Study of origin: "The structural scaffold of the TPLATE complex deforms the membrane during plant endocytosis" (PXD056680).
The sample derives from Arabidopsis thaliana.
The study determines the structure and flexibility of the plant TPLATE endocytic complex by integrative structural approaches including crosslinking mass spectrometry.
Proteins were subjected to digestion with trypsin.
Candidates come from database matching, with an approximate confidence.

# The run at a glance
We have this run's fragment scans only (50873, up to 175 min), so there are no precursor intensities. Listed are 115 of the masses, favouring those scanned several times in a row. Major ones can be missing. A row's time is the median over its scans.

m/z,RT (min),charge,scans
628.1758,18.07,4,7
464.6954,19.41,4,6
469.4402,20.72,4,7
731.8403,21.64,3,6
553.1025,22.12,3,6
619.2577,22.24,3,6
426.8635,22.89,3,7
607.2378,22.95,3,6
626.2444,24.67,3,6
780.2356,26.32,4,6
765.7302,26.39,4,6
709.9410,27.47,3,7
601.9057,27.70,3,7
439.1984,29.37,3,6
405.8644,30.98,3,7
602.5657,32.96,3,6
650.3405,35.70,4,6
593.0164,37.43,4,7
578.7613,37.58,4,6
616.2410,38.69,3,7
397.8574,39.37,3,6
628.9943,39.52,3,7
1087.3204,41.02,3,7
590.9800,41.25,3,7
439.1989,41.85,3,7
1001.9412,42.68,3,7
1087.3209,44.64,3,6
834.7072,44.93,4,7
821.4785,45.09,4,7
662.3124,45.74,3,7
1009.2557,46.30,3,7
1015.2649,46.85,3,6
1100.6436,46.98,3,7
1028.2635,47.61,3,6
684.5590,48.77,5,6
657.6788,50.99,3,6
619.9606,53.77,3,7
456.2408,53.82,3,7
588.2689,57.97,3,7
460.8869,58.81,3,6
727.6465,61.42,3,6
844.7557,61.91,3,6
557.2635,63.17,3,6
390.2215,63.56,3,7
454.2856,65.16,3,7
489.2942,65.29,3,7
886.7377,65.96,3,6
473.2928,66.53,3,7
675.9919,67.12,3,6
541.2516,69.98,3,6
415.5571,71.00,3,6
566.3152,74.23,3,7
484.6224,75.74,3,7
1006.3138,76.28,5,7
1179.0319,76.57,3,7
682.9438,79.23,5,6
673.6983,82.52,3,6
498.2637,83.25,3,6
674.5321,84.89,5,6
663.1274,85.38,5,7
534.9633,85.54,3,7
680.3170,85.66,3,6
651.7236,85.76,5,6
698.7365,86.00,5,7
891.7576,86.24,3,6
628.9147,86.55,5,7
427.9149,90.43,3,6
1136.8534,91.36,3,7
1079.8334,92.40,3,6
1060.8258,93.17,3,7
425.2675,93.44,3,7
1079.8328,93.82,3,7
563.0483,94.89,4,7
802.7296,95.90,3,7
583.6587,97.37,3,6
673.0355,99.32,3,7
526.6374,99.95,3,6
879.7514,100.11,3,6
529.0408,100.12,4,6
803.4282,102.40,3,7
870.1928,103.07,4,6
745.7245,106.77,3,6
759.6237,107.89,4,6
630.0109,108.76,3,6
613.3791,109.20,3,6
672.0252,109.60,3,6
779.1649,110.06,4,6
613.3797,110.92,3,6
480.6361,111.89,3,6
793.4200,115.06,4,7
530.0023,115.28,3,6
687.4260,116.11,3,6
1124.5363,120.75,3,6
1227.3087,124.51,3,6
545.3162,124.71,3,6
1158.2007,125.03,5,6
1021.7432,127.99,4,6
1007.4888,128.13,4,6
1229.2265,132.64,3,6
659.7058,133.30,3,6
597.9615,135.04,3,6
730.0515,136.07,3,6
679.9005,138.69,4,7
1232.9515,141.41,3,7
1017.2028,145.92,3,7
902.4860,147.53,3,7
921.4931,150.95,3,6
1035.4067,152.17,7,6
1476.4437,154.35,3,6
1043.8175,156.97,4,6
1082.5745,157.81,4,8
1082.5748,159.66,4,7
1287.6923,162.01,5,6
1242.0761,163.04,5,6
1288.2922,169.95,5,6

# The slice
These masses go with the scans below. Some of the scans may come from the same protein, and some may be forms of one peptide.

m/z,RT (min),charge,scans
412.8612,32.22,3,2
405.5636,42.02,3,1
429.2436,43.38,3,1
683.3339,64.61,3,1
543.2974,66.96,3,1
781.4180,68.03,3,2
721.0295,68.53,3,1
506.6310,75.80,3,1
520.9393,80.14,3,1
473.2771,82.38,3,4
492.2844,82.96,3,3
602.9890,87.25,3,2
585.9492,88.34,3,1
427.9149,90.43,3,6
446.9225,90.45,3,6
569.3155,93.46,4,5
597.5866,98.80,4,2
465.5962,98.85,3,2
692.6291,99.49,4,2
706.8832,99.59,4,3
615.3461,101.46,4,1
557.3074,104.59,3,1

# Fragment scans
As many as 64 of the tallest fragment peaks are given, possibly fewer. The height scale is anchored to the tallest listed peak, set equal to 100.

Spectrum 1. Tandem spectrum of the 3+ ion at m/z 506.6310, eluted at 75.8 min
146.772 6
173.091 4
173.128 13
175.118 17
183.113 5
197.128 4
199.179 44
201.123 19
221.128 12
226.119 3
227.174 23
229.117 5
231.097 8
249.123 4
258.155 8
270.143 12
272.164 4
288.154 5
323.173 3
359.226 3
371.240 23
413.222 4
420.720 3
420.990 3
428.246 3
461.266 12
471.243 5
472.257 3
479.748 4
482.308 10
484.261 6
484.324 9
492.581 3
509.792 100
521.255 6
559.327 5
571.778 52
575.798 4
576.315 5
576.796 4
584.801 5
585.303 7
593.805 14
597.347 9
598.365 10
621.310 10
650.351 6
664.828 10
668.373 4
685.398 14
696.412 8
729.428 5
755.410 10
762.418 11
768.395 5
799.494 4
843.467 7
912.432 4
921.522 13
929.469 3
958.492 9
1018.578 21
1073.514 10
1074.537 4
Ion assignments: 175.118 -> y1 | 413.222 -> y3 | 484.261 -> y4 | 597.347 -> y5 | 696.412 -> y6 | 461.266 -> y8^2+ | 1018.578 -> y9 | 509.792 -> y9^2+ | 559.327 -> y10^2+ | 201.123 -> b2 | 288.154 -> b3 | 183.113 -> b2-18 | 270.143 -> b3-18 | 173.128 -> a2 | 323.173 -> internal PPQ
Interpretation: LSSLVPPQVLATHR, probability 0.99
From: Transducin/WD40 repeat-like superfamily protein (TWD40-2, F4KIH8)

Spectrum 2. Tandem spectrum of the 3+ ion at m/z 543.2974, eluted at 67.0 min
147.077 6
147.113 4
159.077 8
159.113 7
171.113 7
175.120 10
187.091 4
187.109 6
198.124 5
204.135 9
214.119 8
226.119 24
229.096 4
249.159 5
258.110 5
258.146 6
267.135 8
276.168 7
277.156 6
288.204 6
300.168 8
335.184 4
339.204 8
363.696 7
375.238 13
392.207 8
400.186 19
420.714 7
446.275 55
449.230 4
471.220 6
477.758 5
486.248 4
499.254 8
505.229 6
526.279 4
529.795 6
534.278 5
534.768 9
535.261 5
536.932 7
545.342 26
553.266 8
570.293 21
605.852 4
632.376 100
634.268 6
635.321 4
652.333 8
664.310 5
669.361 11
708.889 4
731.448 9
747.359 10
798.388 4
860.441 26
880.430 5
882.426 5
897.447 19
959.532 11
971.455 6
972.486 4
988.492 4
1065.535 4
Ion assignments: 175.120 -> y1 | 276.168 -> y2 | 375.238 -> y3 | 446.275 -> y4 | 545.342 -> y5 | 632.376 -> y6 | 731.448 -> y7 | 959.532 -> y11 | 214.119 -> b2 | 400.186 -> b3 | 499.254 -> b4 | 570.293 -> b5 | 669.361 -> b6 | 897.447 -> b10 | 605.852 -> y14-18^2+ | 553.266 -> b5-17 | 652.333 -> b6-17 | 880.430 -> b10-17 | 1065.535 -> b12-18 | 159.113 -> internal VS-28 | 171.113 -> internal VA | 187.109 -> internal VS | 229.096 -> internal GGGG | 258.146 -> internal SVA | 471.220 -> internal NE[Carbamidomethyl]VA
Interpretation: VNE[Carbamidomethyl]VAVGGGGVSVAVTR, probability 0.75; or [Carbamidomethyl]-VNEVAVGGGGVSVAVTR, probability 0.15
From: Transducin/WD40 repeat-like superfamily protein (TWD40-2, F4KIH8)

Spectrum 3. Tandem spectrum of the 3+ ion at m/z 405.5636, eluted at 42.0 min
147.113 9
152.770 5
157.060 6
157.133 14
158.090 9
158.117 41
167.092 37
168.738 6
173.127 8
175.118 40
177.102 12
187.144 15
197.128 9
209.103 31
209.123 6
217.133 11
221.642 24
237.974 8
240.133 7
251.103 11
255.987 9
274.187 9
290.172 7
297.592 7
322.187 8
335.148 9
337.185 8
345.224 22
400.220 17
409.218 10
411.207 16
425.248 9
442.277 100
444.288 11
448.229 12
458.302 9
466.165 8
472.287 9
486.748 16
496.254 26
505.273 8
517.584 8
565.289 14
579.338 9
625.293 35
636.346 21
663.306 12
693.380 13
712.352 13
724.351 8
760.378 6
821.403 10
Ion assignments: 175.118 -> y1 | 345.224 -> y3 | 442.277 -> y4 | 221.642 -> y4^2+ | 579.338 -> y5 | 290.172 -> y5^2+ | 693.380 -> y6 | 209.103 -> b2 | 322.187 -> b3 | 409.218 -> b4 | 636.346 -> b6 | 158.090 -> y1-17 | 425.248 -> y4-17
Interpretation: HAISLNHPGIR, probability 0.99
From: Transducin/WD40 repeat-like superfamily protein (TWD40-2, F4KIH8)

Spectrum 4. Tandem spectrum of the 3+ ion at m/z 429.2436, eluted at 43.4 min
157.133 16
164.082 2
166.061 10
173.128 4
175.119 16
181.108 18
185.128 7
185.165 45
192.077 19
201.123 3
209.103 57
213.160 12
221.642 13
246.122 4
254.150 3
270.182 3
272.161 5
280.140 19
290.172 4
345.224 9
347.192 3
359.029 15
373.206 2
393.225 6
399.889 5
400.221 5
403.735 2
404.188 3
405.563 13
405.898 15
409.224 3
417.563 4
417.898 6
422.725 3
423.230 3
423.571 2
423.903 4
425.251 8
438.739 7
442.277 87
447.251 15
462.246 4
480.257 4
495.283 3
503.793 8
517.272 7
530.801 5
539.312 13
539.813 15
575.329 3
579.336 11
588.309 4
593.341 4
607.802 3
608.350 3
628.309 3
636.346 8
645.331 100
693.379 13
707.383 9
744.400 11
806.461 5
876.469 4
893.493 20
Relative to scan 3, this peptide measures about 71.04 Da heavier. The peaks in common include that scan's y1, y3, y4, y4^2+, y5, y5^2+ and y6. Moved by the same mass: scan 3's b2 to 280.140 (b3 here), b3 to 393.225 (b4 here), b4 to 480.257 (b5 here), b6 to 707.383 (b7 here).
Ion assignments: 175.119 -> y1 | 345.224 -> y3 | 442.277 -> y4 | 221.642 -> y4^2+ | 579.336 -> y5 | 290.172 -> y5^2+ | 693.379 -> y6 | 347.192 -> y6^2+ | 806.461 -> y7 | 403.735 -> y7^2+ | 893.493 -> y8 | 447.251 -> y8^2+ | 503.793 -> y9^2+ | 539.312 -> y10^2+ | 405.563 -> y11^3+ | 209.103 -> b2 | 280.140 -> b3 | 393.225 -> b4 | 480.257 -> b5 | 593.341 -> b6 | 707.383 -> b7 | 422.725 -> b8^2+ | 425.251 -> y4-17 | 876.469 -> y8-17 | 438.739 -> y8-17^2+ | 495.283 -> y9-17^2+ | 530.801 -> y10-17^2+ | 462.246 -> b5-18 | 575.329 -> b6-18 | 181.108 -> a2 | 423.571 -> parent-17^3+ | 157.133 -> internal AI-28 | 173.128 -> internal IS-28 | 185.128 -> internal AI | 201.123 -> internal IS | 254.150 -> internal AIS-18 | 272.161 -> internal AIS | 405.898 -> y11^3+ 13C | 539.813 -> y10^2+ 13C
Interpretation: AHAISLNHPGIR, probability 0.99
From: Transducin/WD40 repeat-like superfamily protein (TWD40-2, F4KIH8)

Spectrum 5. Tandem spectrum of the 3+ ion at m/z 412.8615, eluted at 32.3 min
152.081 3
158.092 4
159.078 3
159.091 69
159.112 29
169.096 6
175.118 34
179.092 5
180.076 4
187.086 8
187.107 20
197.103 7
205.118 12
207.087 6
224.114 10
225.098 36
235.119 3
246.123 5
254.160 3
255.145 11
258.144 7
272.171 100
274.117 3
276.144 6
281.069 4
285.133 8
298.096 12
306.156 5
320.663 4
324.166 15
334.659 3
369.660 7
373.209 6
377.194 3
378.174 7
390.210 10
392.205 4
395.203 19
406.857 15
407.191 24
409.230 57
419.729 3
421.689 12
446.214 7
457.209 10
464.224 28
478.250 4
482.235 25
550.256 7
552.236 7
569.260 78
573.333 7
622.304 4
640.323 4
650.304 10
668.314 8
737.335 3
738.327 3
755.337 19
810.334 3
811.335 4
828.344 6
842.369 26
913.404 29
Ion assignments: 175.118 -> y1 | 272.171 -> y2 | 409.230 -> y3 | 205.118 -> y3^2+ | 569.260 -> y4 | 285.133 -> y4^2+ | 755.337 -> y5 | 378.174 -> y5^2+ | 842.369 -> y6 | 421.689 -> y6^2+ | 913.404 -> y7 | 457.209 -> y7^2+ | 550.256 -> y9^2+ | 225.098 -> b2 | 324.166 -> b3 | 395.203 -> b4 | 482.235 -> b5 | 668.314 -> b6 | 334.659 -> b6^2+ | 828.344 -> b7 | 158.092 -> y1-17 | 254.160 -> y2-18 | 255.145 -> y2-17 | 392.205 -> y3-17 | 552.236 -> y4-17 | 369.660 -> y5-17^2+ | 207.087 -> b2-18 | 306.156 -> b3-18 | 377.194 -> b4-18 | 464.224 -> b5-18 | 650.304 -> b6-18 | 810.334 -> b7-18 | 197.103 -> a2 | 406.857 -> parent-18^3+ | 159.112 -> internal SV-28 | 169.096 -> internal SV-18 | 187.107 -> internal SV | 235.119 -> internal HP | 246.123 -> internal SW-28 | 258.144 -> internal SVA | 274.117 -> internal SW | 298.096 -> internal C[Carbamidomethyl]H | 159.091 -> imm W
Interpretation: HSVASWC[Carbamidomethyl]HPR, probability 0.99
From: Transducin/WD40 repeat-like superfamily protein (TWD40-2, F4KIH8)

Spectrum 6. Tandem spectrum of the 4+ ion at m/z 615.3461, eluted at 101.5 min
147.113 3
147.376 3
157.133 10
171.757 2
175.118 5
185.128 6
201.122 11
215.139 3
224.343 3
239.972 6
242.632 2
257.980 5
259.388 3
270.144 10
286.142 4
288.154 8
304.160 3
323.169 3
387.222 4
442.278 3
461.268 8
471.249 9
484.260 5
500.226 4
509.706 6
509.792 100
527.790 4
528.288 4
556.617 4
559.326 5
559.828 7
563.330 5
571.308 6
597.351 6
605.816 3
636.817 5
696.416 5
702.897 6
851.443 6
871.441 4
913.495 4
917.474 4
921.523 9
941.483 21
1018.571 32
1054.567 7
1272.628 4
Against scan 1, the neutral mass is about 940.48 Da heavier. Recurring here: that scan's y1, y4, y5, y6, y8^2+, y9, y9^2+ and y10^2+.
Ion assignments: 175.118 -> y1 | 484.260 -> y4 | 242.632 -> y4^2+ | 597.351 -> y5 | 696.416 -> y6 | 921.523 -> y8 | 461.268 -> y8^2+ | 1018.571 -> y9 | 509.792 -> y9^2+ | 559.326 -> y10^2+ | 702.897 -> y13^2+ | 185.128 -> b2 | 442.278 -> b4 | 941.483 -> b8 | 471.249 -> b8^2+ | 1054.567 -> b9 | 527.790 -> b9^2+ | 571.308 -> b10^2+ | 605.816 -> b11-18^2+ | 157.133 -> a2 | 913.495 -> a8 | 201.122 -> internal LS | 215.139 -> internal LT | 270.144 -> internal LSS-18 | 288.154 -> internal LSS | 323.169 -> internal PPQ | 387.222 -> internal SSLV | 528.288 -> b9^2+ 13C | 559.828 -> y10^2+ 13C
Interpretation: ALTRPLC[Carbamidomethyl]ELSSLVPPQVLATHR, probability 0.99
From: Transducin/WD40 repeat-like superfamily protein (TWD40-2, F4KIH8)

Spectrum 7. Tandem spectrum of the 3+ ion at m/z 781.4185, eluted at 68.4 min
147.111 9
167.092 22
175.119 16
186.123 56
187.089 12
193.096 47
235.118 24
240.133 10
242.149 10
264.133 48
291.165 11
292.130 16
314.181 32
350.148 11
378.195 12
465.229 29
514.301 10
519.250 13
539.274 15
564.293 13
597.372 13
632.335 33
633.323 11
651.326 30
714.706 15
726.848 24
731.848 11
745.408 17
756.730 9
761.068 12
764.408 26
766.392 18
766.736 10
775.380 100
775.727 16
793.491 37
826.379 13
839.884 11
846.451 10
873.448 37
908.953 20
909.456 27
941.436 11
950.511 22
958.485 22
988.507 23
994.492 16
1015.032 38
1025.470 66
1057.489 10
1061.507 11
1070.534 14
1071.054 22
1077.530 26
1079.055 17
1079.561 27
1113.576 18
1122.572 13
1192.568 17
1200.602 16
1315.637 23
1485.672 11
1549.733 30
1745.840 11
Ion assignments: 147.111 -> y1 | 291.165 -> y3 | 378.195 -> y4 | 465.229 -> y5 | 564.293 -> y6 | 651.326 -> y7 | 764.408 -> y8 | 950.511 -> y10 | 1113.576 -> y11 | 1200.602 -> y12 | 1315.637 -> y13 | 726.848 -> y14^2+ | 1549.733 -> y15 | 775.380 -> y15^2+ | 1745.840 -> y17 | 873.448 -> y17^2+ | 908.953 -> y18^2+ | 958.485 -> y19^2+ | 1015.032 -> y20^2+ | 1079.055 -> y21^2+ | 186.123 -> b1 | 314.181 -> b2 | 597.372 -> b5 | 793.491 -> b7 | 514.301 -> b9^2+ | 846.451 -> b15^2+ | 633.323 -> y7-18 | 1070.534 -> y21-17^2+ | 775.727 -> parent-17^3+ | 235.118 -> internal PH | 242.149 -> internal QI | 909.456 -> y18^2+ 13C | 1079.561 -> y21^2+ 13C
Interpretation: [Carbamidomethyl]-KQIVAPVPHDSYSVLSVSSSGK, probability 0.65; or K[Carbamidomethyl]QIVAPVPHDSYSVLSVSSSGK, probability 0.25
From: Transducin/WD40 repeat-like superfamily protein (TWD40-2, F4KIH8)

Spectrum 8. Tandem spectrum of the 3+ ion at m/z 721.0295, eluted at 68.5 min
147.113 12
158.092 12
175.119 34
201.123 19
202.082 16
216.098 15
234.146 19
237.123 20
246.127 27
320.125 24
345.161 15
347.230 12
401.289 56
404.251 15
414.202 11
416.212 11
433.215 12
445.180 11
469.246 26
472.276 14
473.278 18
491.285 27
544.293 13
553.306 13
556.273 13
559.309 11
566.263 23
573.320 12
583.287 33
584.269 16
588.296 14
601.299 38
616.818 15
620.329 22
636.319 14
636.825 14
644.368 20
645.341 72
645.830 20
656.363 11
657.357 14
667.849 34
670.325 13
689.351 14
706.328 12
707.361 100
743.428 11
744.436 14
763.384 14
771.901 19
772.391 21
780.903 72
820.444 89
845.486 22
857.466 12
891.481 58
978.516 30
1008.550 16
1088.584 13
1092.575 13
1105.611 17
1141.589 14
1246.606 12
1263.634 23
Ion assignments: 147.113 -> y1 | 234.146 -> y2 | 347.230 -> y3 | 404.251 -> y4 | 491.285 -> y5 | 620.329 -> y6 | 707.361 -> y7 | 820.444 -> y8 | 891.481 -> y9 | 978.516 -> y10 | 1092.575 -> y11 | 1263.634 -> y13 | 780.903 -> y16^2+ | 201.123 -> b2 | 416.212 -> b4 | 601.299 -> b6 | 473.278 -> y5-18 | 689.351 -> y7-18 | 1246.606 -> y13-17 | 771.901 -> y16-18^2+ | 772.391 -> y16-17^2+ | 469.246 -> b5-18 | 583.287 -> b6-18 | 584.269 -> b6-17 | 202.082 -> internal SN | 216.098 -> internal NT
Interpretation: LSNTANPSLGNNSALSESGLSK, probability 0.99
From: Transducin/WD40 repeat-like superfamily protein (TWD40-2, F4KIH8)

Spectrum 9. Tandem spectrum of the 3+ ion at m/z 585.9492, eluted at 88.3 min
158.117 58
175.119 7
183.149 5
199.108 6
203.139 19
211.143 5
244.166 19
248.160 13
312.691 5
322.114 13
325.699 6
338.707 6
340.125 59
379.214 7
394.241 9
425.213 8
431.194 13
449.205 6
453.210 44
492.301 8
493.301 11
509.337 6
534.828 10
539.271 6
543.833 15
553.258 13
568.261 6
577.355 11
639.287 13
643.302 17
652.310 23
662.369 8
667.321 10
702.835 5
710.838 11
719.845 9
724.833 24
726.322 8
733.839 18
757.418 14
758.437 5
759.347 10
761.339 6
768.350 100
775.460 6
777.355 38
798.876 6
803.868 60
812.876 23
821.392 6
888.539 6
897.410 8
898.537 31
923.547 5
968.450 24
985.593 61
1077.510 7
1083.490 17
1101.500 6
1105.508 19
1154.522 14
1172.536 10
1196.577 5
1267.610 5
Ion assignments: 203.139 -> y2 | 340.125 -> b3 | 453.210 -> b4 | 639.287 -> b5 | 726.322 -> b6 | 968.450 -> b8 | 1105.508 -> b9 | 553.258 -> b9^2+ | 652.310 -> b11^2+ | 733.839 -> b12^2+ | 777.355 -> b13^2+ | 812.876 -> b14^2+ | 322.114 -> b3-18 | 821.392 -> b7-18 | 643.302 -> b11-18^2+ | 724.833 -> b12-18^2+ | 768.350 -> b13-18^2+ | 803.868 -> b14-18^2+ | 425.213 -> a4 | 1077.510 -> a9 | 199.108 -> internal PT | 449.205 -> internal PTYS
Interpretation: DSHIWSIEHPTYSAL, probability 0.99
From: Transducin/WD40 repeat-like superfamily protein (TWD40-2, F4KIH8)

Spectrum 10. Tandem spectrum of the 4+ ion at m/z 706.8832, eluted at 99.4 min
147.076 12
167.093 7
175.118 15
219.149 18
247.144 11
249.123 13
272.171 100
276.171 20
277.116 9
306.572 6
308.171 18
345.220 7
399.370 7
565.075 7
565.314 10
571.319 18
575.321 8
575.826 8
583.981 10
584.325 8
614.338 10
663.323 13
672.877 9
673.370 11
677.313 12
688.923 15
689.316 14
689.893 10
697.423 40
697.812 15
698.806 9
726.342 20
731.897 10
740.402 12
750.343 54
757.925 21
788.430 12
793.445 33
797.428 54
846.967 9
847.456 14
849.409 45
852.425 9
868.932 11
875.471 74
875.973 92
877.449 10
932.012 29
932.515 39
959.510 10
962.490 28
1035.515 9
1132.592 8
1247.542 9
Ion assignments: 175.118 -> y1 | 272.171 -> y2 | 663.323 -> y5 | 750.343 -> y6 | 849.409 -> y7 | 962.490 -> y8 | 1132.592 -> y10 | 673.370 -> y12^2+ | 308.171 -> b3 | 575.321 -> b10^2+ | 689.893 -> b13^2+ | 740.402 -> b14^2+ | 797.428 -> b15^2+ | 846.967 -> b16^2+ | 875.471 -> b17^2+ | 583.981 -> b17^3+ | 932.012 -> b18^2+ | 731.897 -> b14-17^2+ | 788.430 -> b15-18^2+ | 249.123 -> internal EF-28 | 277.116 -> internal EF | 575.826 -> b10^2+ 13C | 875.973 -> b17^2+ 13C | 932.515 -> b18^2+ 13C
Interpretation: VAHPLQPH[Carbamidomethyl]LVATGTNVGIIVSEFDPR, probability 0.60
From: Transducin/WD40 repeat-like superfamily protein (TWD40-2, F4KIH8), if the peptide is right

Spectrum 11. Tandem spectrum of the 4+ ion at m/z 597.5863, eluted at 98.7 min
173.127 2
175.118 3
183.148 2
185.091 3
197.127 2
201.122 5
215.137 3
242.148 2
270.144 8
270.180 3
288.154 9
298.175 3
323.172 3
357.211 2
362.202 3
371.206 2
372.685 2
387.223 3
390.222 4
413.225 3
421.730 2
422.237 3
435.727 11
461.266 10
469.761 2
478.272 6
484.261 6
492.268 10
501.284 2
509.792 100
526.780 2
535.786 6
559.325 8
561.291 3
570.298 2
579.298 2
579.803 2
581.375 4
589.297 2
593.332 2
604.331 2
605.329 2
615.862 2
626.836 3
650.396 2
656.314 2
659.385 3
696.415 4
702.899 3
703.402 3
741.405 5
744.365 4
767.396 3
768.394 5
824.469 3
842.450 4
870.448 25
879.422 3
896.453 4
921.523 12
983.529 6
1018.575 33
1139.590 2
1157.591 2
Compared with scan 6, this peptide measures about 71.04 Da lighter. The peaks in common include scan 6's y4, y6, y8, y8^2+, y9, y9^2+, y10^2+ and y13^2+. Moved by the same mass, divided by the ion's charge: scan 6's b8 to 870.448 (b7 here), b8^2+ to 435.727 (b7^2+ here), b9 to 983.529 (b8 here), b9^2+ to 492.268 (b8^2+ here), b10^2+ to 535.786 (b9^2+ here).
Ion assignments: 175.118 -> y1 | 413.225 -> y3 | 484.261 -> y4 | 696.415 -> y6 | 824.469 -> y7 | 921.523 -> y8 | 461.266 -> y8^2+ | 1018.575 -> y9 | 509.792 -> y9^2+ | 559.325 -> y10^2+ | 615.862 -> y11^2+ | 659.385 -> y12^2+ | 702.899 -> y13^2+ | 215.137 -> b2 | 581.375 -> b5 | 741.405 -> b6 | 371.206 -> b6^2+ | 870.448 -> b7 | 435.727 -> b7^2+ | 983.529 -> b8 | 492.268 -> b8^2+ | 535.786 -> b9^2+ | 1157.591 -> b10 | 579.298 -> b10^2+ | 197.127 -> b2-18 | 362.202 -> b6-18^2+ | 526.780 -> b9-18^2+ | 1139.590 -> b10-18 | 570.298 -> b10-18^2+ | 626.836 -> b11-18^2+ | 842.450 -> a7 | 593.332 -> parent-17^4+ | 173.127 -> internal LS-28 | 201.122 -> internal LS | 270.144 -> internal LSS-18 | 288.154 -> internal LSS | 323.172 -> internal PPQ | 387.223 -> internal SSLV | 422.237 -> internal VPPQ | 579.803 -> b10^2+ 13C | 703.402 -> y13^2+ 13C
Interpretation: LTRPLC[Carbamidomethyl]ELSSLVPPQVLATHR, probability 0.99
From: Transducin/WD40 repeat-like superfamily protein (TWD40-2, F4KIH8)

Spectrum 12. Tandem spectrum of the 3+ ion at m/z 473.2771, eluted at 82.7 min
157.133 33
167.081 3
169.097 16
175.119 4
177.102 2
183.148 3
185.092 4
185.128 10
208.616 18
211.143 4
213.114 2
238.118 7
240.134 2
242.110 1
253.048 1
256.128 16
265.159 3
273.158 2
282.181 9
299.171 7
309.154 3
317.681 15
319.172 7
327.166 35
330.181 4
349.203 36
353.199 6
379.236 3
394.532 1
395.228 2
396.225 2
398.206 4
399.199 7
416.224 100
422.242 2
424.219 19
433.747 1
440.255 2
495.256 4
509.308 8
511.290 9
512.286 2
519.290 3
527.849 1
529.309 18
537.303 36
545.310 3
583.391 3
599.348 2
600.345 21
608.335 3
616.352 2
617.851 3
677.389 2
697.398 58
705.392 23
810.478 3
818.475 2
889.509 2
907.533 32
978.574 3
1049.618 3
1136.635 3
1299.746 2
Ion assignments: 175.119 -> y1 | 319.172 -> y3 | 416.224 -> y4 | 208.616 -> y4^2+ | 529.309 -> y5 | 265.159 -> y5^2+ | 600.345 -> y6 | 697.398 -> y7 | 349.203 -> y7^2+ | 810.478 -> y8 | 907.533 -> y9 | 978.574 -> y10 | 1049.618 -> y11 | 1136.635 -> y12 | 185.128 -> b2 | 282.181 -> b3 | 511.290 -> b6 | 608.335 -> b7 | 818.475 -> b9 | 889.509 -> b10 | 399.199 -> y4-17 | 512.286 -> y5-17 | 422.242 -> b5-18 | 157.133 -> a2 | 167.081 -> internal PS-18 | 169.097 -> internal AP | 183.148 -> internal IP-28 | 185.092 -> internal PS | 211.143 -> internal IP | 238.118 -> internal PSA-18 | 240.134 -> internal AAP | 256.128 -> internal PSA | 327.166 -> internal PSAA | 379.236 -> internal APLP | 424.219 -> internal PSAAP | 537.303 -> internal PSAAPL
Interpretation: AIPSAAPLPALPGSR, probability 0.99
From: Transducin/WD40 repeat-like superfamily protein (TWD40-2, F4KIH8)

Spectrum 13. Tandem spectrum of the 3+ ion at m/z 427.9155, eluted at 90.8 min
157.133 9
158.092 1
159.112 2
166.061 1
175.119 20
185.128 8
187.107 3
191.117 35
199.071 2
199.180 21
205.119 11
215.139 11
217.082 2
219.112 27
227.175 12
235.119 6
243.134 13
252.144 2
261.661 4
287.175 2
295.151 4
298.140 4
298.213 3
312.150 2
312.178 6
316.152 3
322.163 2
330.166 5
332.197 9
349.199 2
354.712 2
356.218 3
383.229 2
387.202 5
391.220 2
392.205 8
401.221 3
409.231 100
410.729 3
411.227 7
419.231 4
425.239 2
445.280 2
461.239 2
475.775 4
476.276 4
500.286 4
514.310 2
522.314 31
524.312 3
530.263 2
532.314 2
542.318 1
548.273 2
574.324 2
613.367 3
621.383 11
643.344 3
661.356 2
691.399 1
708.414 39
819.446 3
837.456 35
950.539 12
Ion assignments: 175.119 -> y1 | 312.178 -> y2 | 409.231 -> y3 | 205.119 -> y3^2+ | 522.314 -> y4 | 261.661 -> y4^2+ | 621.383 -> y5 | 708.414 -> y6 | 354.712 -> y6^2+ | 837.456 -> y7 | 419.231 -> y7^2+ | 950.539 -> y8 | 475.775 -> y8^2+ | 532.314 -> y9^2+ | 219.112 -> b2 | 332.197 -> b3 | 445.280 -> b4 | 574.324 -> b5 | 661.356 -> b6 | 158.092 -> y1-17 | 295.151 -> y2-17 | 391.220 -> y3-18 | 392.205 -> y3-17 | 819.446 -> y7-18 | 643.344 -> b6-18 | 191.117 -> a2 | 157.133 -> internal AI-28 | 159.112 -> internal SV-28 | 185.128 -> internal AI | 187.107 -> internal SV | 199.071 -> internal ES-18 | 199.180 -> internal IL-28 | 215.139 -> internal LE-28 | 217.082 -> internal ES | 227.175 -> internal IL | 235.119 -> internal PH | 243.134 -> internal LE | 298.140 -> internal ESV-18 | 298.213 -> internal AIL | 316.152 -> internal ESV | 330.166 -> internal LES | 356.218 -> internal ILE | 476.276 -> y8^2+ 13C
Interpretation: FAILESVLPHR, probability 0.99
From: Transducin/WD40 repeat-like superfamily protein (TWD40-2, F4KIH8)

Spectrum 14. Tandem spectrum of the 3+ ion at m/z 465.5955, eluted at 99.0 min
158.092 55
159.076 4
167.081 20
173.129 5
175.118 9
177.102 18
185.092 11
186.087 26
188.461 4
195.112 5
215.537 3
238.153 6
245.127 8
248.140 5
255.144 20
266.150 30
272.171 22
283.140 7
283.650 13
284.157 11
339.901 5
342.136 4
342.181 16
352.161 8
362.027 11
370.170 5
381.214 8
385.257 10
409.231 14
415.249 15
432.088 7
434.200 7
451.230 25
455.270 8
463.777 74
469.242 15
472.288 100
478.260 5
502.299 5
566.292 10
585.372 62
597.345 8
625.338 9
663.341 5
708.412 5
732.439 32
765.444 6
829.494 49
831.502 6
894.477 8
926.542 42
Ion assignments: 175.118 -> y1 | 272.171 -> y2 | 385.257 -> y3 | 472.288 -> y4 | 585.372 -> y5 | 732.439 -> y6 | 829.494 -> y7 | 415.249 -> y7^2+ | 926.542 -> y8 | 463.777 -> y8^2+ | 186.087 -> b2 | 283.140 -> b3 | 370.170 -> b4 | 469.242 -> b5 | 566.292 -> b6 | 663.341 -> b7 | 352.161 -> b4-18 | 451.230 -> b5-18 | 158.092 -> a2 | 255.144 -> a3 | 167.081 -> internal PS-18 | 185.092 -> internal PS | 195.112 -> internal PP | 245.127 -> internal PF | 266.150 -> internal PSV-18 | 284.157 -> internal PSV | 342.181 -> internal PPF | 381.214 -> internal PSVP
Interpretation: NAPSVPPFLSLPR, probability 0.90
From: Transducin/WD40 repeat-like superfamily protein (TWD40-2, F4KIH8)

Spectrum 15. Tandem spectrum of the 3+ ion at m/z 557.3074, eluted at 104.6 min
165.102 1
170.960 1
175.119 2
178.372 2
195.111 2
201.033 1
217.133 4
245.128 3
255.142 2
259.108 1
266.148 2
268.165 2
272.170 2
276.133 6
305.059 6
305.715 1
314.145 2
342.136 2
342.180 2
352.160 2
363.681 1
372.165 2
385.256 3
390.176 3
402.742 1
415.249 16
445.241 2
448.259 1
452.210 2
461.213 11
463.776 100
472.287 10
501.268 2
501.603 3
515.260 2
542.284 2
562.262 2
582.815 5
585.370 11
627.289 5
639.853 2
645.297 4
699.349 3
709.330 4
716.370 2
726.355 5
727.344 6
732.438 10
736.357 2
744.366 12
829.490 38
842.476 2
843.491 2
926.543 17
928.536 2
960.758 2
Compared with scan 14, the neutral mass is about 275.14 Da heavier. Recurring here: that scan's y3, y4, y5, y6, y7, y7^2+, y8 and y8^2+. Shifted by that mass: scan 14's b2 to 461.213 (b4 here), b4 to 645.297 (b6 here), b5 to 744.366 (b7 here).
Ion assignments: 175.119 -> y1 | 272.170 -> y2 | 385.256 -> y3 | 472.287 -> y4 | 585.370 -> y5 | 732.438 -> y6 | 829.490 -> y7 | 415.249 -> y7^2+ | 926.543 -> y8 | 463.776 -> y8^2+ | 276.133 -> b2 | 390.176 -> b3 | 461.213 -> b4 | 645.297 -> b6 | 744.366 -> b7 | 255.142 -> y2-17 | 259.108 -> b2-17 | 372.165 -> b3-18 | 627.289 -> b6-18 | 726.355 -> b7-18 | 727.344 -> b7-17 | 716.370 -> a7 | 195.111 -> internal PP | 217.133 -> internal PF-28 | 245.128 -> internal PF | 314.145 -> internal QNA | 342.180 -> internal PPF | 445.241 -> internal PFLS
Interpretation: FQNAPSVPPFLSLPR, probability 0.99
From: Transducin/WD40 repeat-like superfamily protein (TWD40-2, F4KIH8)

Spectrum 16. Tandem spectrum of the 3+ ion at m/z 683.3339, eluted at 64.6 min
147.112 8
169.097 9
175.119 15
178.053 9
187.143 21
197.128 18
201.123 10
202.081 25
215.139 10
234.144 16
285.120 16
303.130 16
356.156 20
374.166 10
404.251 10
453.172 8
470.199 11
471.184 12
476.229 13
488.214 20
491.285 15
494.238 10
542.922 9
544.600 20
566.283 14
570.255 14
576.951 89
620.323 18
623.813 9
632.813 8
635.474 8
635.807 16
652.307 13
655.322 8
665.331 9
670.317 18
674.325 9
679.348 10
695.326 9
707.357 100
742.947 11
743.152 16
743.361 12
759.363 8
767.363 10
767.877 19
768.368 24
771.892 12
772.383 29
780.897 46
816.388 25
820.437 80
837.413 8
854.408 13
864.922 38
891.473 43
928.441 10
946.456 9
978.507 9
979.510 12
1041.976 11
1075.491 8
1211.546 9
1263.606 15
Relative to scan 8, the neutral mass is about 113.09 Da lighter. Recurring here: scan 8's y5, y6, y7, y8, y9, y10, y13 and y16^2+. Moved by the same mass: scan 8's b4 to 303.130 (b3 here), b6 to 488.214 (b5 here).
Ion assignments: 147.112 -> y1 | 234.144 -> y2 | 404.251 -> y4 | 491.285 -> y5 | 620.323 -> y6 | 707.357 -> y7 | 820.437 -> y8 | 891.473 -> y9 | 978.507 -> y10 | 1263.606 -> y13 | 780.897 -> y16^2+ | 202.081 -> b2 | 303.130 -> b3 | 374.166 -> b4 | 488.214 -> b5 | 771.892 -> y16-18^2+ | 772.383 -> y16-17^2+ | 864.922 -> y18-17^2+ | 285.120 -> b3-18 | 356.156 -> b4-18 | 470.199 -> b5-18 | 471.184 -> b5-17 | 767.363 -> b8-18 | 1211.546 -> b13-17 | 201.123 -> internal SL
Interpretation: SNTANPSLGNNSALSESGLSK, probability 0.99
From: Transducin/WD40 repeat-like superfamily protein (TWD40-2, F4KIH8)

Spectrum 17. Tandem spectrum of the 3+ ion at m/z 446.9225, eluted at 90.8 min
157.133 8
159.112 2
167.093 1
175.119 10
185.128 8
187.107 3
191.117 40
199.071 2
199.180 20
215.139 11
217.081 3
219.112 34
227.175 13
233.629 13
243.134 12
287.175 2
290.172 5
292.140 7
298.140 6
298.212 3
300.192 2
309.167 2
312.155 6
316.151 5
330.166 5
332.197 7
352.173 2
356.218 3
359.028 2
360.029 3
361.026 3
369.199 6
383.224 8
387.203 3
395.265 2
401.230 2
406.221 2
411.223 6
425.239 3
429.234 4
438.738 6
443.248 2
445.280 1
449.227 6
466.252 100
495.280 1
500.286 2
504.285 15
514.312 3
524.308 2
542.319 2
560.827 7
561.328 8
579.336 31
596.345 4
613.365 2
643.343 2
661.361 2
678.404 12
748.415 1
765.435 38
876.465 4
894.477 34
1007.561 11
Against scan 13, this peptide measures about 57.02 Da heavier. Recurring here: scan 13's b2, b3, b4, b6 and y1. Shifted by that mass, divided by the ion's charge: that scan's y2 to 369.199, y3 to 466.252, y3^2+ to 233.629, y4 to 579.336, y4^2+ to 290.172.
Ion assignments: 175.119 -> y1 | 369.199 -> y2 | 466.252 -> y3 | 233.629 -> y3^2+ | 579.336 -> y4 | 290.172 -> y4^2+ | 678.404 -> y5 | 765.435 -> y6 | 383.224 -> y6^2+ | 894.477 -> y7 | 1007.561 -> y8 | 504.285 -> y8^2+ | 560.827 -> y9^2+ | 596.345 -> y10^2+ | 219.112 -> b2 | 332.197 -> b3 | 445.280 -> b4 | 661.361 -> b6 | 352.173 -> y2-17 | 449.227 -> y3-17 | 561.328 -> y4-18 | 748.415 -> y6-17 | 876.465 -> y7-18 | 438.738 -> y7-18^2+ | 495.280 -> y8-18^2+ | 643.343 -> b6-18 | 191.117 -> a2 | 157.133 -> internal AI-28 | 159.112 -> internal SV-28 | 185.128 -> internal AI | 187.107 -> internal SV | 199.071 -> internal ES-18 | 199.180 -> internal IL-28 | 215.139 -> internal LE-28 | 217.081 -> internal ES | 227.175 -> internal IL | 243.134 -> internal LE | 292.140 -> internal PH[Carbamidomethyl] | 298.140 -> internal ESV-18 | 298.212 -> internal AIL | 300.192 -> internal SVL | 312.155 -> internal LES-18 | 316.151 -> internal ESV | 330.166 -> internal LES | 356.218 -> internal ILE | 429.234 -> internal LESV | 443.248 -> internal ILES
Interpretation: FAILESVLPH[Carbamidomethyl]R, probability 0.90
From: Transducin/WD40 repeat-like superfamily protein (TWD40-2, F4KIH8)

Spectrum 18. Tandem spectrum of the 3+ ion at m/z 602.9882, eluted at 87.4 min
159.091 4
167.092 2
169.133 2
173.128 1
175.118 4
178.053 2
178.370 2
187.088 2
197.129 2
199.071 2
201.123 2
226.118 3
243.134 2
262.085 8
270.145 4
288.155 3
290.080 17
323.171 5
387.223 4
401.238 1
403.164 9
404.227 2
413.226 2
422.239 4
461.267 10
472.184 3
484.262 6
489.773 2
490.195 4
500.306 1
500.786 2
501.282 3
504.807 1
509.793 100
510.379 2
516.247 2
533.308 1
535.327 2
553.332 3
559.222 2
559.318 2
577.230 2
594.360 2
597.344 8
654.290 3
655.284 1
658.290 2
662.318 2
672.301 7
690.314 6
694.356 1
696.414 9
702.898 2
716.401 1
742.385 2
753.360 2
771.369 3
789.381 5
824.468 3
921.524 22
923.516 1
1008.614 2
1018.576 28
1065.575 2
Relative to scan 1, the neutral mass is about 289.07 Da heavier. Shared peaks include that scan's y1, y3, y4, y5, y6, y8^2+, y9 and y9^2+. Shifted by that mass: that scan's b2 to 490.195 (b4 here), b3 to 577.230 (b5 here).
Ion assignments: 175.118 -> y1 | 413.226 -> y3 | 484.262 -> y4 | 597.344 -> y5 | 696.414 -> y6 | 824.468 -> y7 | 921.524 -> y8 | 461.267 -> y8^2+ | 1018.576 -> y9 | 509.793 -> y9^2+ | 702.898 -> y13^2+ | 290.080 -> b2 | 403.164 -> b3 | 490.195 -> b4 | 577.230 -> b5 | 690.314 -> b6 | 789.381 -> b7 | 404.227 -> y7-17^2+ | 500.786 -> y9-18^2+ | 501.282 -> y9-17^2+ | 472.184 -> b4-18 | 559.222 -> b5-18 | 672.301 -> b6-18 | 771.369 -> b7-18 | 262.085 -> a2 | 662.318 -> a6 | 169.133 -> internal VP-28 | 173.128 -> internal LS-28 | 197.129 -> internal VP | 201.123 -> internal LS | 226.118 -> internal PQ | 243.134 -> internal EL | 270.145 -> internal LSS-18 | 288.155 -> internal LSS | 323.171 -> internal PPQ | 387.223 -> internal SSLV | 401.238 -> internal LSSL | 422.239 -> internal VPPQ | 535.327 -> internal PPQVL
Interpretation: C[Carbamidomethyl]ELSSLVPPQVLATHR, probability 0.99
From: Transducin/WD40 repeat-like superfamily protein (TWD40-2, F4KIH8)

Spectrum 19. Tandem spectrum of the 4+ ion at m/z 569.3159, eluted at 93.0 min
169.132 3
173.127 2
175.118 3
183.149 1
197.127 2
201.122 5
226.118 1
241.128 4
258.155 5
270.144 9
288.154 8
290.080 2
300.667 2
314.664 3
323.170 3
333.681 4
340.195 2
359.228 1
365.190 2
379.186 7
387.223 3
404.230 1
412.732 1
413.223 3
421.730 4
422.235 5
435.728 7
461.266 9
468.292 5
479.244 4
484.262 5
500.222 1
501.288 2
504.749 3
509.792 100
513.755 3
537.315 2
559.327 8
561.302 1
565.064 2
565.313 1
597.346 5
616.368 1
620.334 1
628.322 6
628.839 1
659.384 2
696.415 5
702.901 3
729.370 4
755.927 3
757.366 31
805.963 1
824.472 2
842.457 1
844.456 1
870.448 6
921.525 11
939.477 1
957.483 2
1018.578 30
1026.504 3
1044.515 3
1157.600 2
Relative to scan 11, this peptide measures about 113.08 Da lighter. The peaks in common include scan 11's y7, y8, y8^2+, y9, y9^2+, y10^2+, y12^2+ and y13^2+. Moved by the same mass, divided by the ion's charge: scan 11's b5 to 468.292 (b4 here), b6 to 628.322 (b5 here), b6^2+ to 314.664 (b5^2+ here), b7 to 757.366 (b6 here), b7^2+ to 379.186 (b6^2+ here).
Ion assignments: 175.118 -> y1 | 413.223 -> y3 | 484.262 -> y4 | 597.346 -> y5 | 696.415 -> y6 | 824.472 -> y7 | 921.525 -> y8 | 461.266 -> y8^2+ | 1018.578 -> y9 | 509.792 -> y9^2+ | 340.195 -> y9^3+ | 559.327 -> y10^2+ | 659.384 -> y12^2+ | 702.901 -> y13^2+ | 258.155 -> b2 | 468.292 -> b4 | 628.322 -> b5 | 314.664 -> b5^2+ | 757.366 -> b6 | 379.186 -> b6^2+ | 870.448 -> b7 | 435.728 -> b7^2+ | 957.483 -> b8 | 479.244 -> b8^2+ | 1044.515 -> b9 | 1157.600 -> b10 | 628.839 -> b11^2+ | 404.230 -> y7-17^2+ | 241.128 -> b2-17 | 939.477 -> b8-18 | 1026.504 -> b9-18 | 513.755 -> b9-18^2+ | 729.370 -> a6 | 842.457 -> a7 | 169.132 -> internal VP-28 | 173.127 -> internal LS-28 | 197.127 -> internal VP | 201.122 -> internal LS | 226.118 -> internal PQ | 270.144 -> internal LSS-18 | 288.154 -> internal LSS | 290.080 -> internal C[Carbamidomethyl]E | 323.170 -> internal PPQ | 387.223 -> internal SSLV
Interpretation: TRPLC[Carbamidomethyl]ELSSLVPPQVLATHR, probability 0.99
From: Transducin/WD40 repeat-like superfamily protein (TWD40-2, F4KIH8)

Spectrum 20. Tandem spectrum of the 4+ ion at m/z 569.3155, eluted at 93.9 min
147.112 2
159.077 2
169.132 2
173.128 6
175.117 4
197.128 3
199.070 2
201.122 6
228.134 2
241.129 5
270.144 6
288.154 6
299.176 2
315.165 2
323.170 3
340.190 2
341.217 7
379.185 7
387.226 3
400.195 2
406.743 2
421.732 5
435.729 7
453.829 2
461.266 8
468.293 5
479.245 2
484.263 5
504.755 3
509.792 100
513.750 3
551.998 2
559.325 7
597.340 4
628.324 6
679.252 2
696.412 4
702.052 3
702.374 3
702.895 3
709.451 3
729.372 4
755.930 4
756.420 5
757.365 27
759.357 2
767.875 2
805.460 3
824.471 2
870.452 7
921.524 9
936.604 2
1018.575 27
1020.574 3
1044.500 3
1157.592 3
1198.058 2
Same precursor as scan 19. The peaks in common include that scan's y6, y7, y8, y8^2+, y9, y9^2+, y10^2+ and y13^2+.
Ion assignments: 175.117 -> y1 | 484.263 -> y4 | 597.340 -> y5 | 299.176 -> y5^2+ | 696.412 -> y6 | 824.471 -> y7 | 921.524 -> y8 | 461.266 -> y8^2+ | 1018.575 -> y9 | 509.792 -> y9^2+ | 559.325 -> y10^2+ | 702.895 -> y13^2+ | 468.293 -> b4 | 628.324 -> b5 | 757.365 -> b6 | 379.185 -> b6^2+ | 870.452 -> b7 | 435.729 -> b7^2+ | 479.245 -> b8^2+ | 1044.500 -> b9 | 1157.592 -> b10 | 241.129 -> b2-17 | 513.750 -> b9-18^2+ | 729.372 -> a6 | 169.132 -> internal VP-28 | 173.128 -> internal LS-28 | 197.128 -> internal VP | 201.122 -> internal LS | 228.134 -> internal QV | 270.144 -> internal LSS-18 | 288.154 -> internal LSS | 323.170 -> internal PPQ | 341.217 -> internal QVL
Interpretation: TRPLC[Carbamidomethyl]ELSSLVPPQVLATHR, probability 0.99
From: Transducin/WD40 repeat-like superfamily protein (TWD40-2, F4KIH8)

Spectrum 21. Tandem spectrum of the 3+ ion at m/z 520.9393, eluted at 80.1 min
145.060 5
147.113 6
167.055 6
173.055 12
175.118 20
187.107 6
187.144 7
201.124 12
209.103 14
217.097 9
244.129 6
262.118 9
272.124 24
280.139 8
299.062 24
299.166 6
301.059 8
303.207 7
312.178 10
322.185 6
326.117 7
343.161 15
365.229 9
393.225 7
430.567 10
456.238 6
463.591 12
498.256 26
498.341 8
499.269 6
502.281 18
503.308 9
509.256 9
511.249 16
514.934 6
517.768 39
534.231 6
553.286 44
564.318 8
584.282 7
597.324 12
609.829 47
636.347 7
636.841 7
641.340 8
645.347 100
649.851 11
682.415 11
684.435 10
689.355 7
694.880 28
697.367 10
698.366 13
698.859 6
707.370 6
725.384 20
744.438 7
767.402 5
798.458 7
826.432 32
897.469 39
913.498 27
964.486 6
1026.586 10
Ion assignments: 175.118 -> y1 | 312.178 -> y2 | 498.256 -> y3 | 597.324 -> y4 | 299.166 -> y4^2+ | 725.384 -> y6 | 826.432 -> y7 | 897.469 -> y8 | 517.768 -> y9^2+ | 553.286 -> y10^2+ | 609.829 -> y11^2+ | 645.347 -> y12^2+ | 430.567 -> y12^3+ | 694.880 -> y13^2+ | 463.591 -> y13^3+ | 173.055 -> b2 | 272.124 -> b3 | 343.161 -> b4 | 964.486 -> b11 | 509.256 -> y9-17^2+ | 636.347 -> y12-18^2+ | 145.060 -> a2 | 244.129 -> a3 | 514.934 -> parent-18^3+ | 209.103 -> internal AH | 280.139 -> internal AHA | 322.185 -> internal IAH | 393.225 -> internal AIAH
Interpretation: GDVAIAHATGAVWHR, probability 0.99
From: Transducin/WD40 repeat-like superfamily protein (TWD40-2, F4KIH8)

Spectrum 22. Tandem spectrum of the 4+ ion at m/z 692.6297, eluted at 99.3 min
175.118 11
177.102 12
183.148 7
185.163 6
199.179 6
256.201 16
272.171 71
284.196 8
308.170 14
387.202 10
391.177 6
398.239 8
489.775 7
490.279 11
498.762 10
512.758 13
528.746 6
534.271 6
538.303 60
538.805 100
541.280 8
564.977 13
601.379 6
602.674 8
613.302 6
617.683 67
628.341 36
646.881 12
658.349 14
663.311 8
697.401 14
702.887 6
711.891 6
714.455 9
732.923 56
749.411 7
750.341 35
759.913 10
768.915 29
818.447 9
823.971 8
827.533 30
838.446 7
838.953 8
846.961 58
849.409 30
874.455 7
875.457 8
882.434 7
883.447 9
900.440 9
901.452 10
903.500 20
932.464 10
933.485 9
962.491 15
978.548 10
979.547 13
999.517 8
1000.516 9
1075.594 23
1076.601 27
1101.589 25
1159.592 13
Ion assignments: 175.118 -> y1 | 272.171 -> y2 | 387.202 -> y3 | 534.271 -> y4 | 663.311 -> y5 | 750.341 -> y6 | 849.409 -> y7 | 962.491 -> y8 | 1075.594 -> y9 | 538.303 -> y9^2+ | 838.446 -> y16^2+ | 308.170 -> b3 | 711.891 -> b14^2+ | 768.915 -> b15^2+ | 818.447 -> b16^2+ | 846.961 -> b17^2+ | 564.977 -> b17^3+ | 903.500 -> b18^2+ | 602.674 -> b18^3+ | 702.887 -> b14-18^2+ | 759.913 -> b15-18^2+ | 284.196 -> internal LVA | 838.953 -> y16^2+ 13C | 1076.601 -> y9 13C
Interpretation: VAHPLQPHLVATGTNVGIIVSEFDPR, probability 0.95
From: Transducin/WD40 repeat-like superfamily protein (TWD40-2, F4KIH8)

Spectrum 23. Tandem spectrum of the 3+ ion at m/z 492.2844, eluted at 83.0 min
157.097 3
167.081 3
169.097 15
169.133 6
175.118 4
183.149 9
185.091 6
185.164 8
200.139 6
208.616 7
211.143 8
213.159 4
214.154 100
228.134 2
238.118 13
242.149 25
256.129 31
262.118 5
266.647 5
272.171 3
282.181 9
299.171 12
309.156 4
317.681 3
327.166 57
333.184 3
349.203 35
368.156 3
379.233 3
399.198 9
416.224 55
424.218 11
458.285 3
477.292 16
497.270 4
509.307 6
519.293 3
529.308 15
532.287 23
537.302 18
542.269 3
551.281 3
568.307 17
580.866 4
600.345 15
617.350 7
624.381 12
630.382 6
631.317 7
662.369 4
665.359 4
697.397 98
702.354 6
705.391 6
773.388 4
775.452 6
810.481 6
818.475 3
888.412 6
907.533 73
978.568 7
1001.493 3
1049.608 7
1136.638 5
Ion assignments: 175.118 -> y1 | 416.224 -> y4 | 208.616 -> y4^2+ | 529.308 -> y5 | 600.345 -> y6 | 697.397 -> y7 | 349.203 -> y7^2+ | 810.481 -> y8 | 907.533 -> y9 | 978.568 -> y10 | 1049.608 -> y11 | 1136.638 -> y12 | 617.350 -> y13^2+ | 242.149 -> b2 | 497.270 -> b5 | 568.307 -> b6 | 665.359 -> b7 | 399.198 -> y4-17 | 214.154 -> a2 | 157.097 -> internal PS-28 | 167.081 -> internal PS-18 | 169.097 -> internal AP | 183.149 -> internal IP-28 | 185.091 -> internal PS | 211.143 -> internal IP | 238.118 -> internal PSA-18 | 256.129 -> internal PSA | 282.181 -> internal APL | 327.166 -> internal PSAA | 379.233 -> internal APLP | 424.218 -> internal PSAAP | 537.302 -> internal PSAAPL
Interpretation: [Carbamidomethyl]-AIPSAAPLPALPGSR, probability 0.50
From: Transducin/WD40 repeat-like superfamily protein (TWD40-2, F4KIH8), if the peptide is right

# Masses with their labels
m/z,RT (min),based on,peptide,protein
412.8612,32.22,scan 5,HSVASWC[Carbamidomethyl]HPR,TWD40-2
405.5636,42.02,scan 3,HAISLNHPGIR,TWD40-2
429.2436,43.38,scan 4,AHAISLNHPGIR,TWD40-2
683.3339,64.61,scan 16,SNTANPSLGNNSALSESGLSK,TWD40-2
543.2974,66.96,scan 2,VNE[Carbamidomethyl]VAVGGGGVSVAVTR (site uncertain),TWD40-2
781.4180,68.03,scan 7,[Carbamidomethyl]-KQIVAPVPHDSYSVLSVSSSGK (site uncertain),TWD40-2
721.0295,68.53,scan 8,LSNTANPSLGNNSALSESGLSK,TWD40-2
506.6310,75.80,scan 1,LSSLVPPQVLATHR,TWD40-2
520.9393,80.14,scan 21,GDVAIAHATGAVWHR,TWD40-2
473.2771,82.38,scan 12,AIPSAAPLPALPGSR,TWD40-2
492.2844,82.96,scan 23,[Carbamidomethyl]-AIPSAAPLPALPGSR (only a guess),"TWD40-2, if the peptide is right"
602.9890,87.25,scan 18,C[Carbamidomethyl]ELSSLVPPQVLATHR,TWD40-2
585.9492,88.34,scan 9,DSHIWSIEHPTYSAL,TWD40-2
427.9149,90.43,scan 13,FAILESVLPHR,TWD40-2
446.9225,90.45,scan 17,FAILESVLPH[Carbamidomethyl]R,TWD40-2
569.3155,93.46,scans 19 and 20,TRPLC[Carbamidomethyl]ELSSLVPPQVLATHR,TWD40-2
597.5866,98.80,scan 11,LTRPLC[Carbamidomethyl]ELSSLVPPQVLATHR,TWD40-2
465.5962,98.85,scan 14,NAPSVPPFLSLPR,TWD40-2
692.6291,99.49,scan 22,VAHPLQPHLVATGTNVGIIVSEFDPR,TWD40-2
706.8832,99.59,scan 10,VAHPLQPH[Carbamidomethyl]LVATGTNVGIIVSEFDPR (uncertain),"TWD40-2, if the peptide is right"
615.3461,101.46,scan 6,ALTRPLC[Carbamidomethyl]ELSSLVPPQVLATHR,TWD40-2
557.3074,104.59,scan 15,FQNAPSVPPFLSLPR,TWD40-2

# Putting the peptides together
- Scans 1, 2, 3, 4, 5, 6, 7, 8, 9, 11, 12, 13, 14, 15, 16, 17, 18, 19, 20, 21 and 22: 19 peptides of Transducin/WD40 repeat-like superfamily protein (TWD40-2, F4KIH8). These scans cover residues 313-322, 334-368, 376-416, 435-456, 470-491, 531-541, 718-732, 813-827, 842-858 and 889-900 of its 1377 residues. Scans 10 and 23 may belong here too.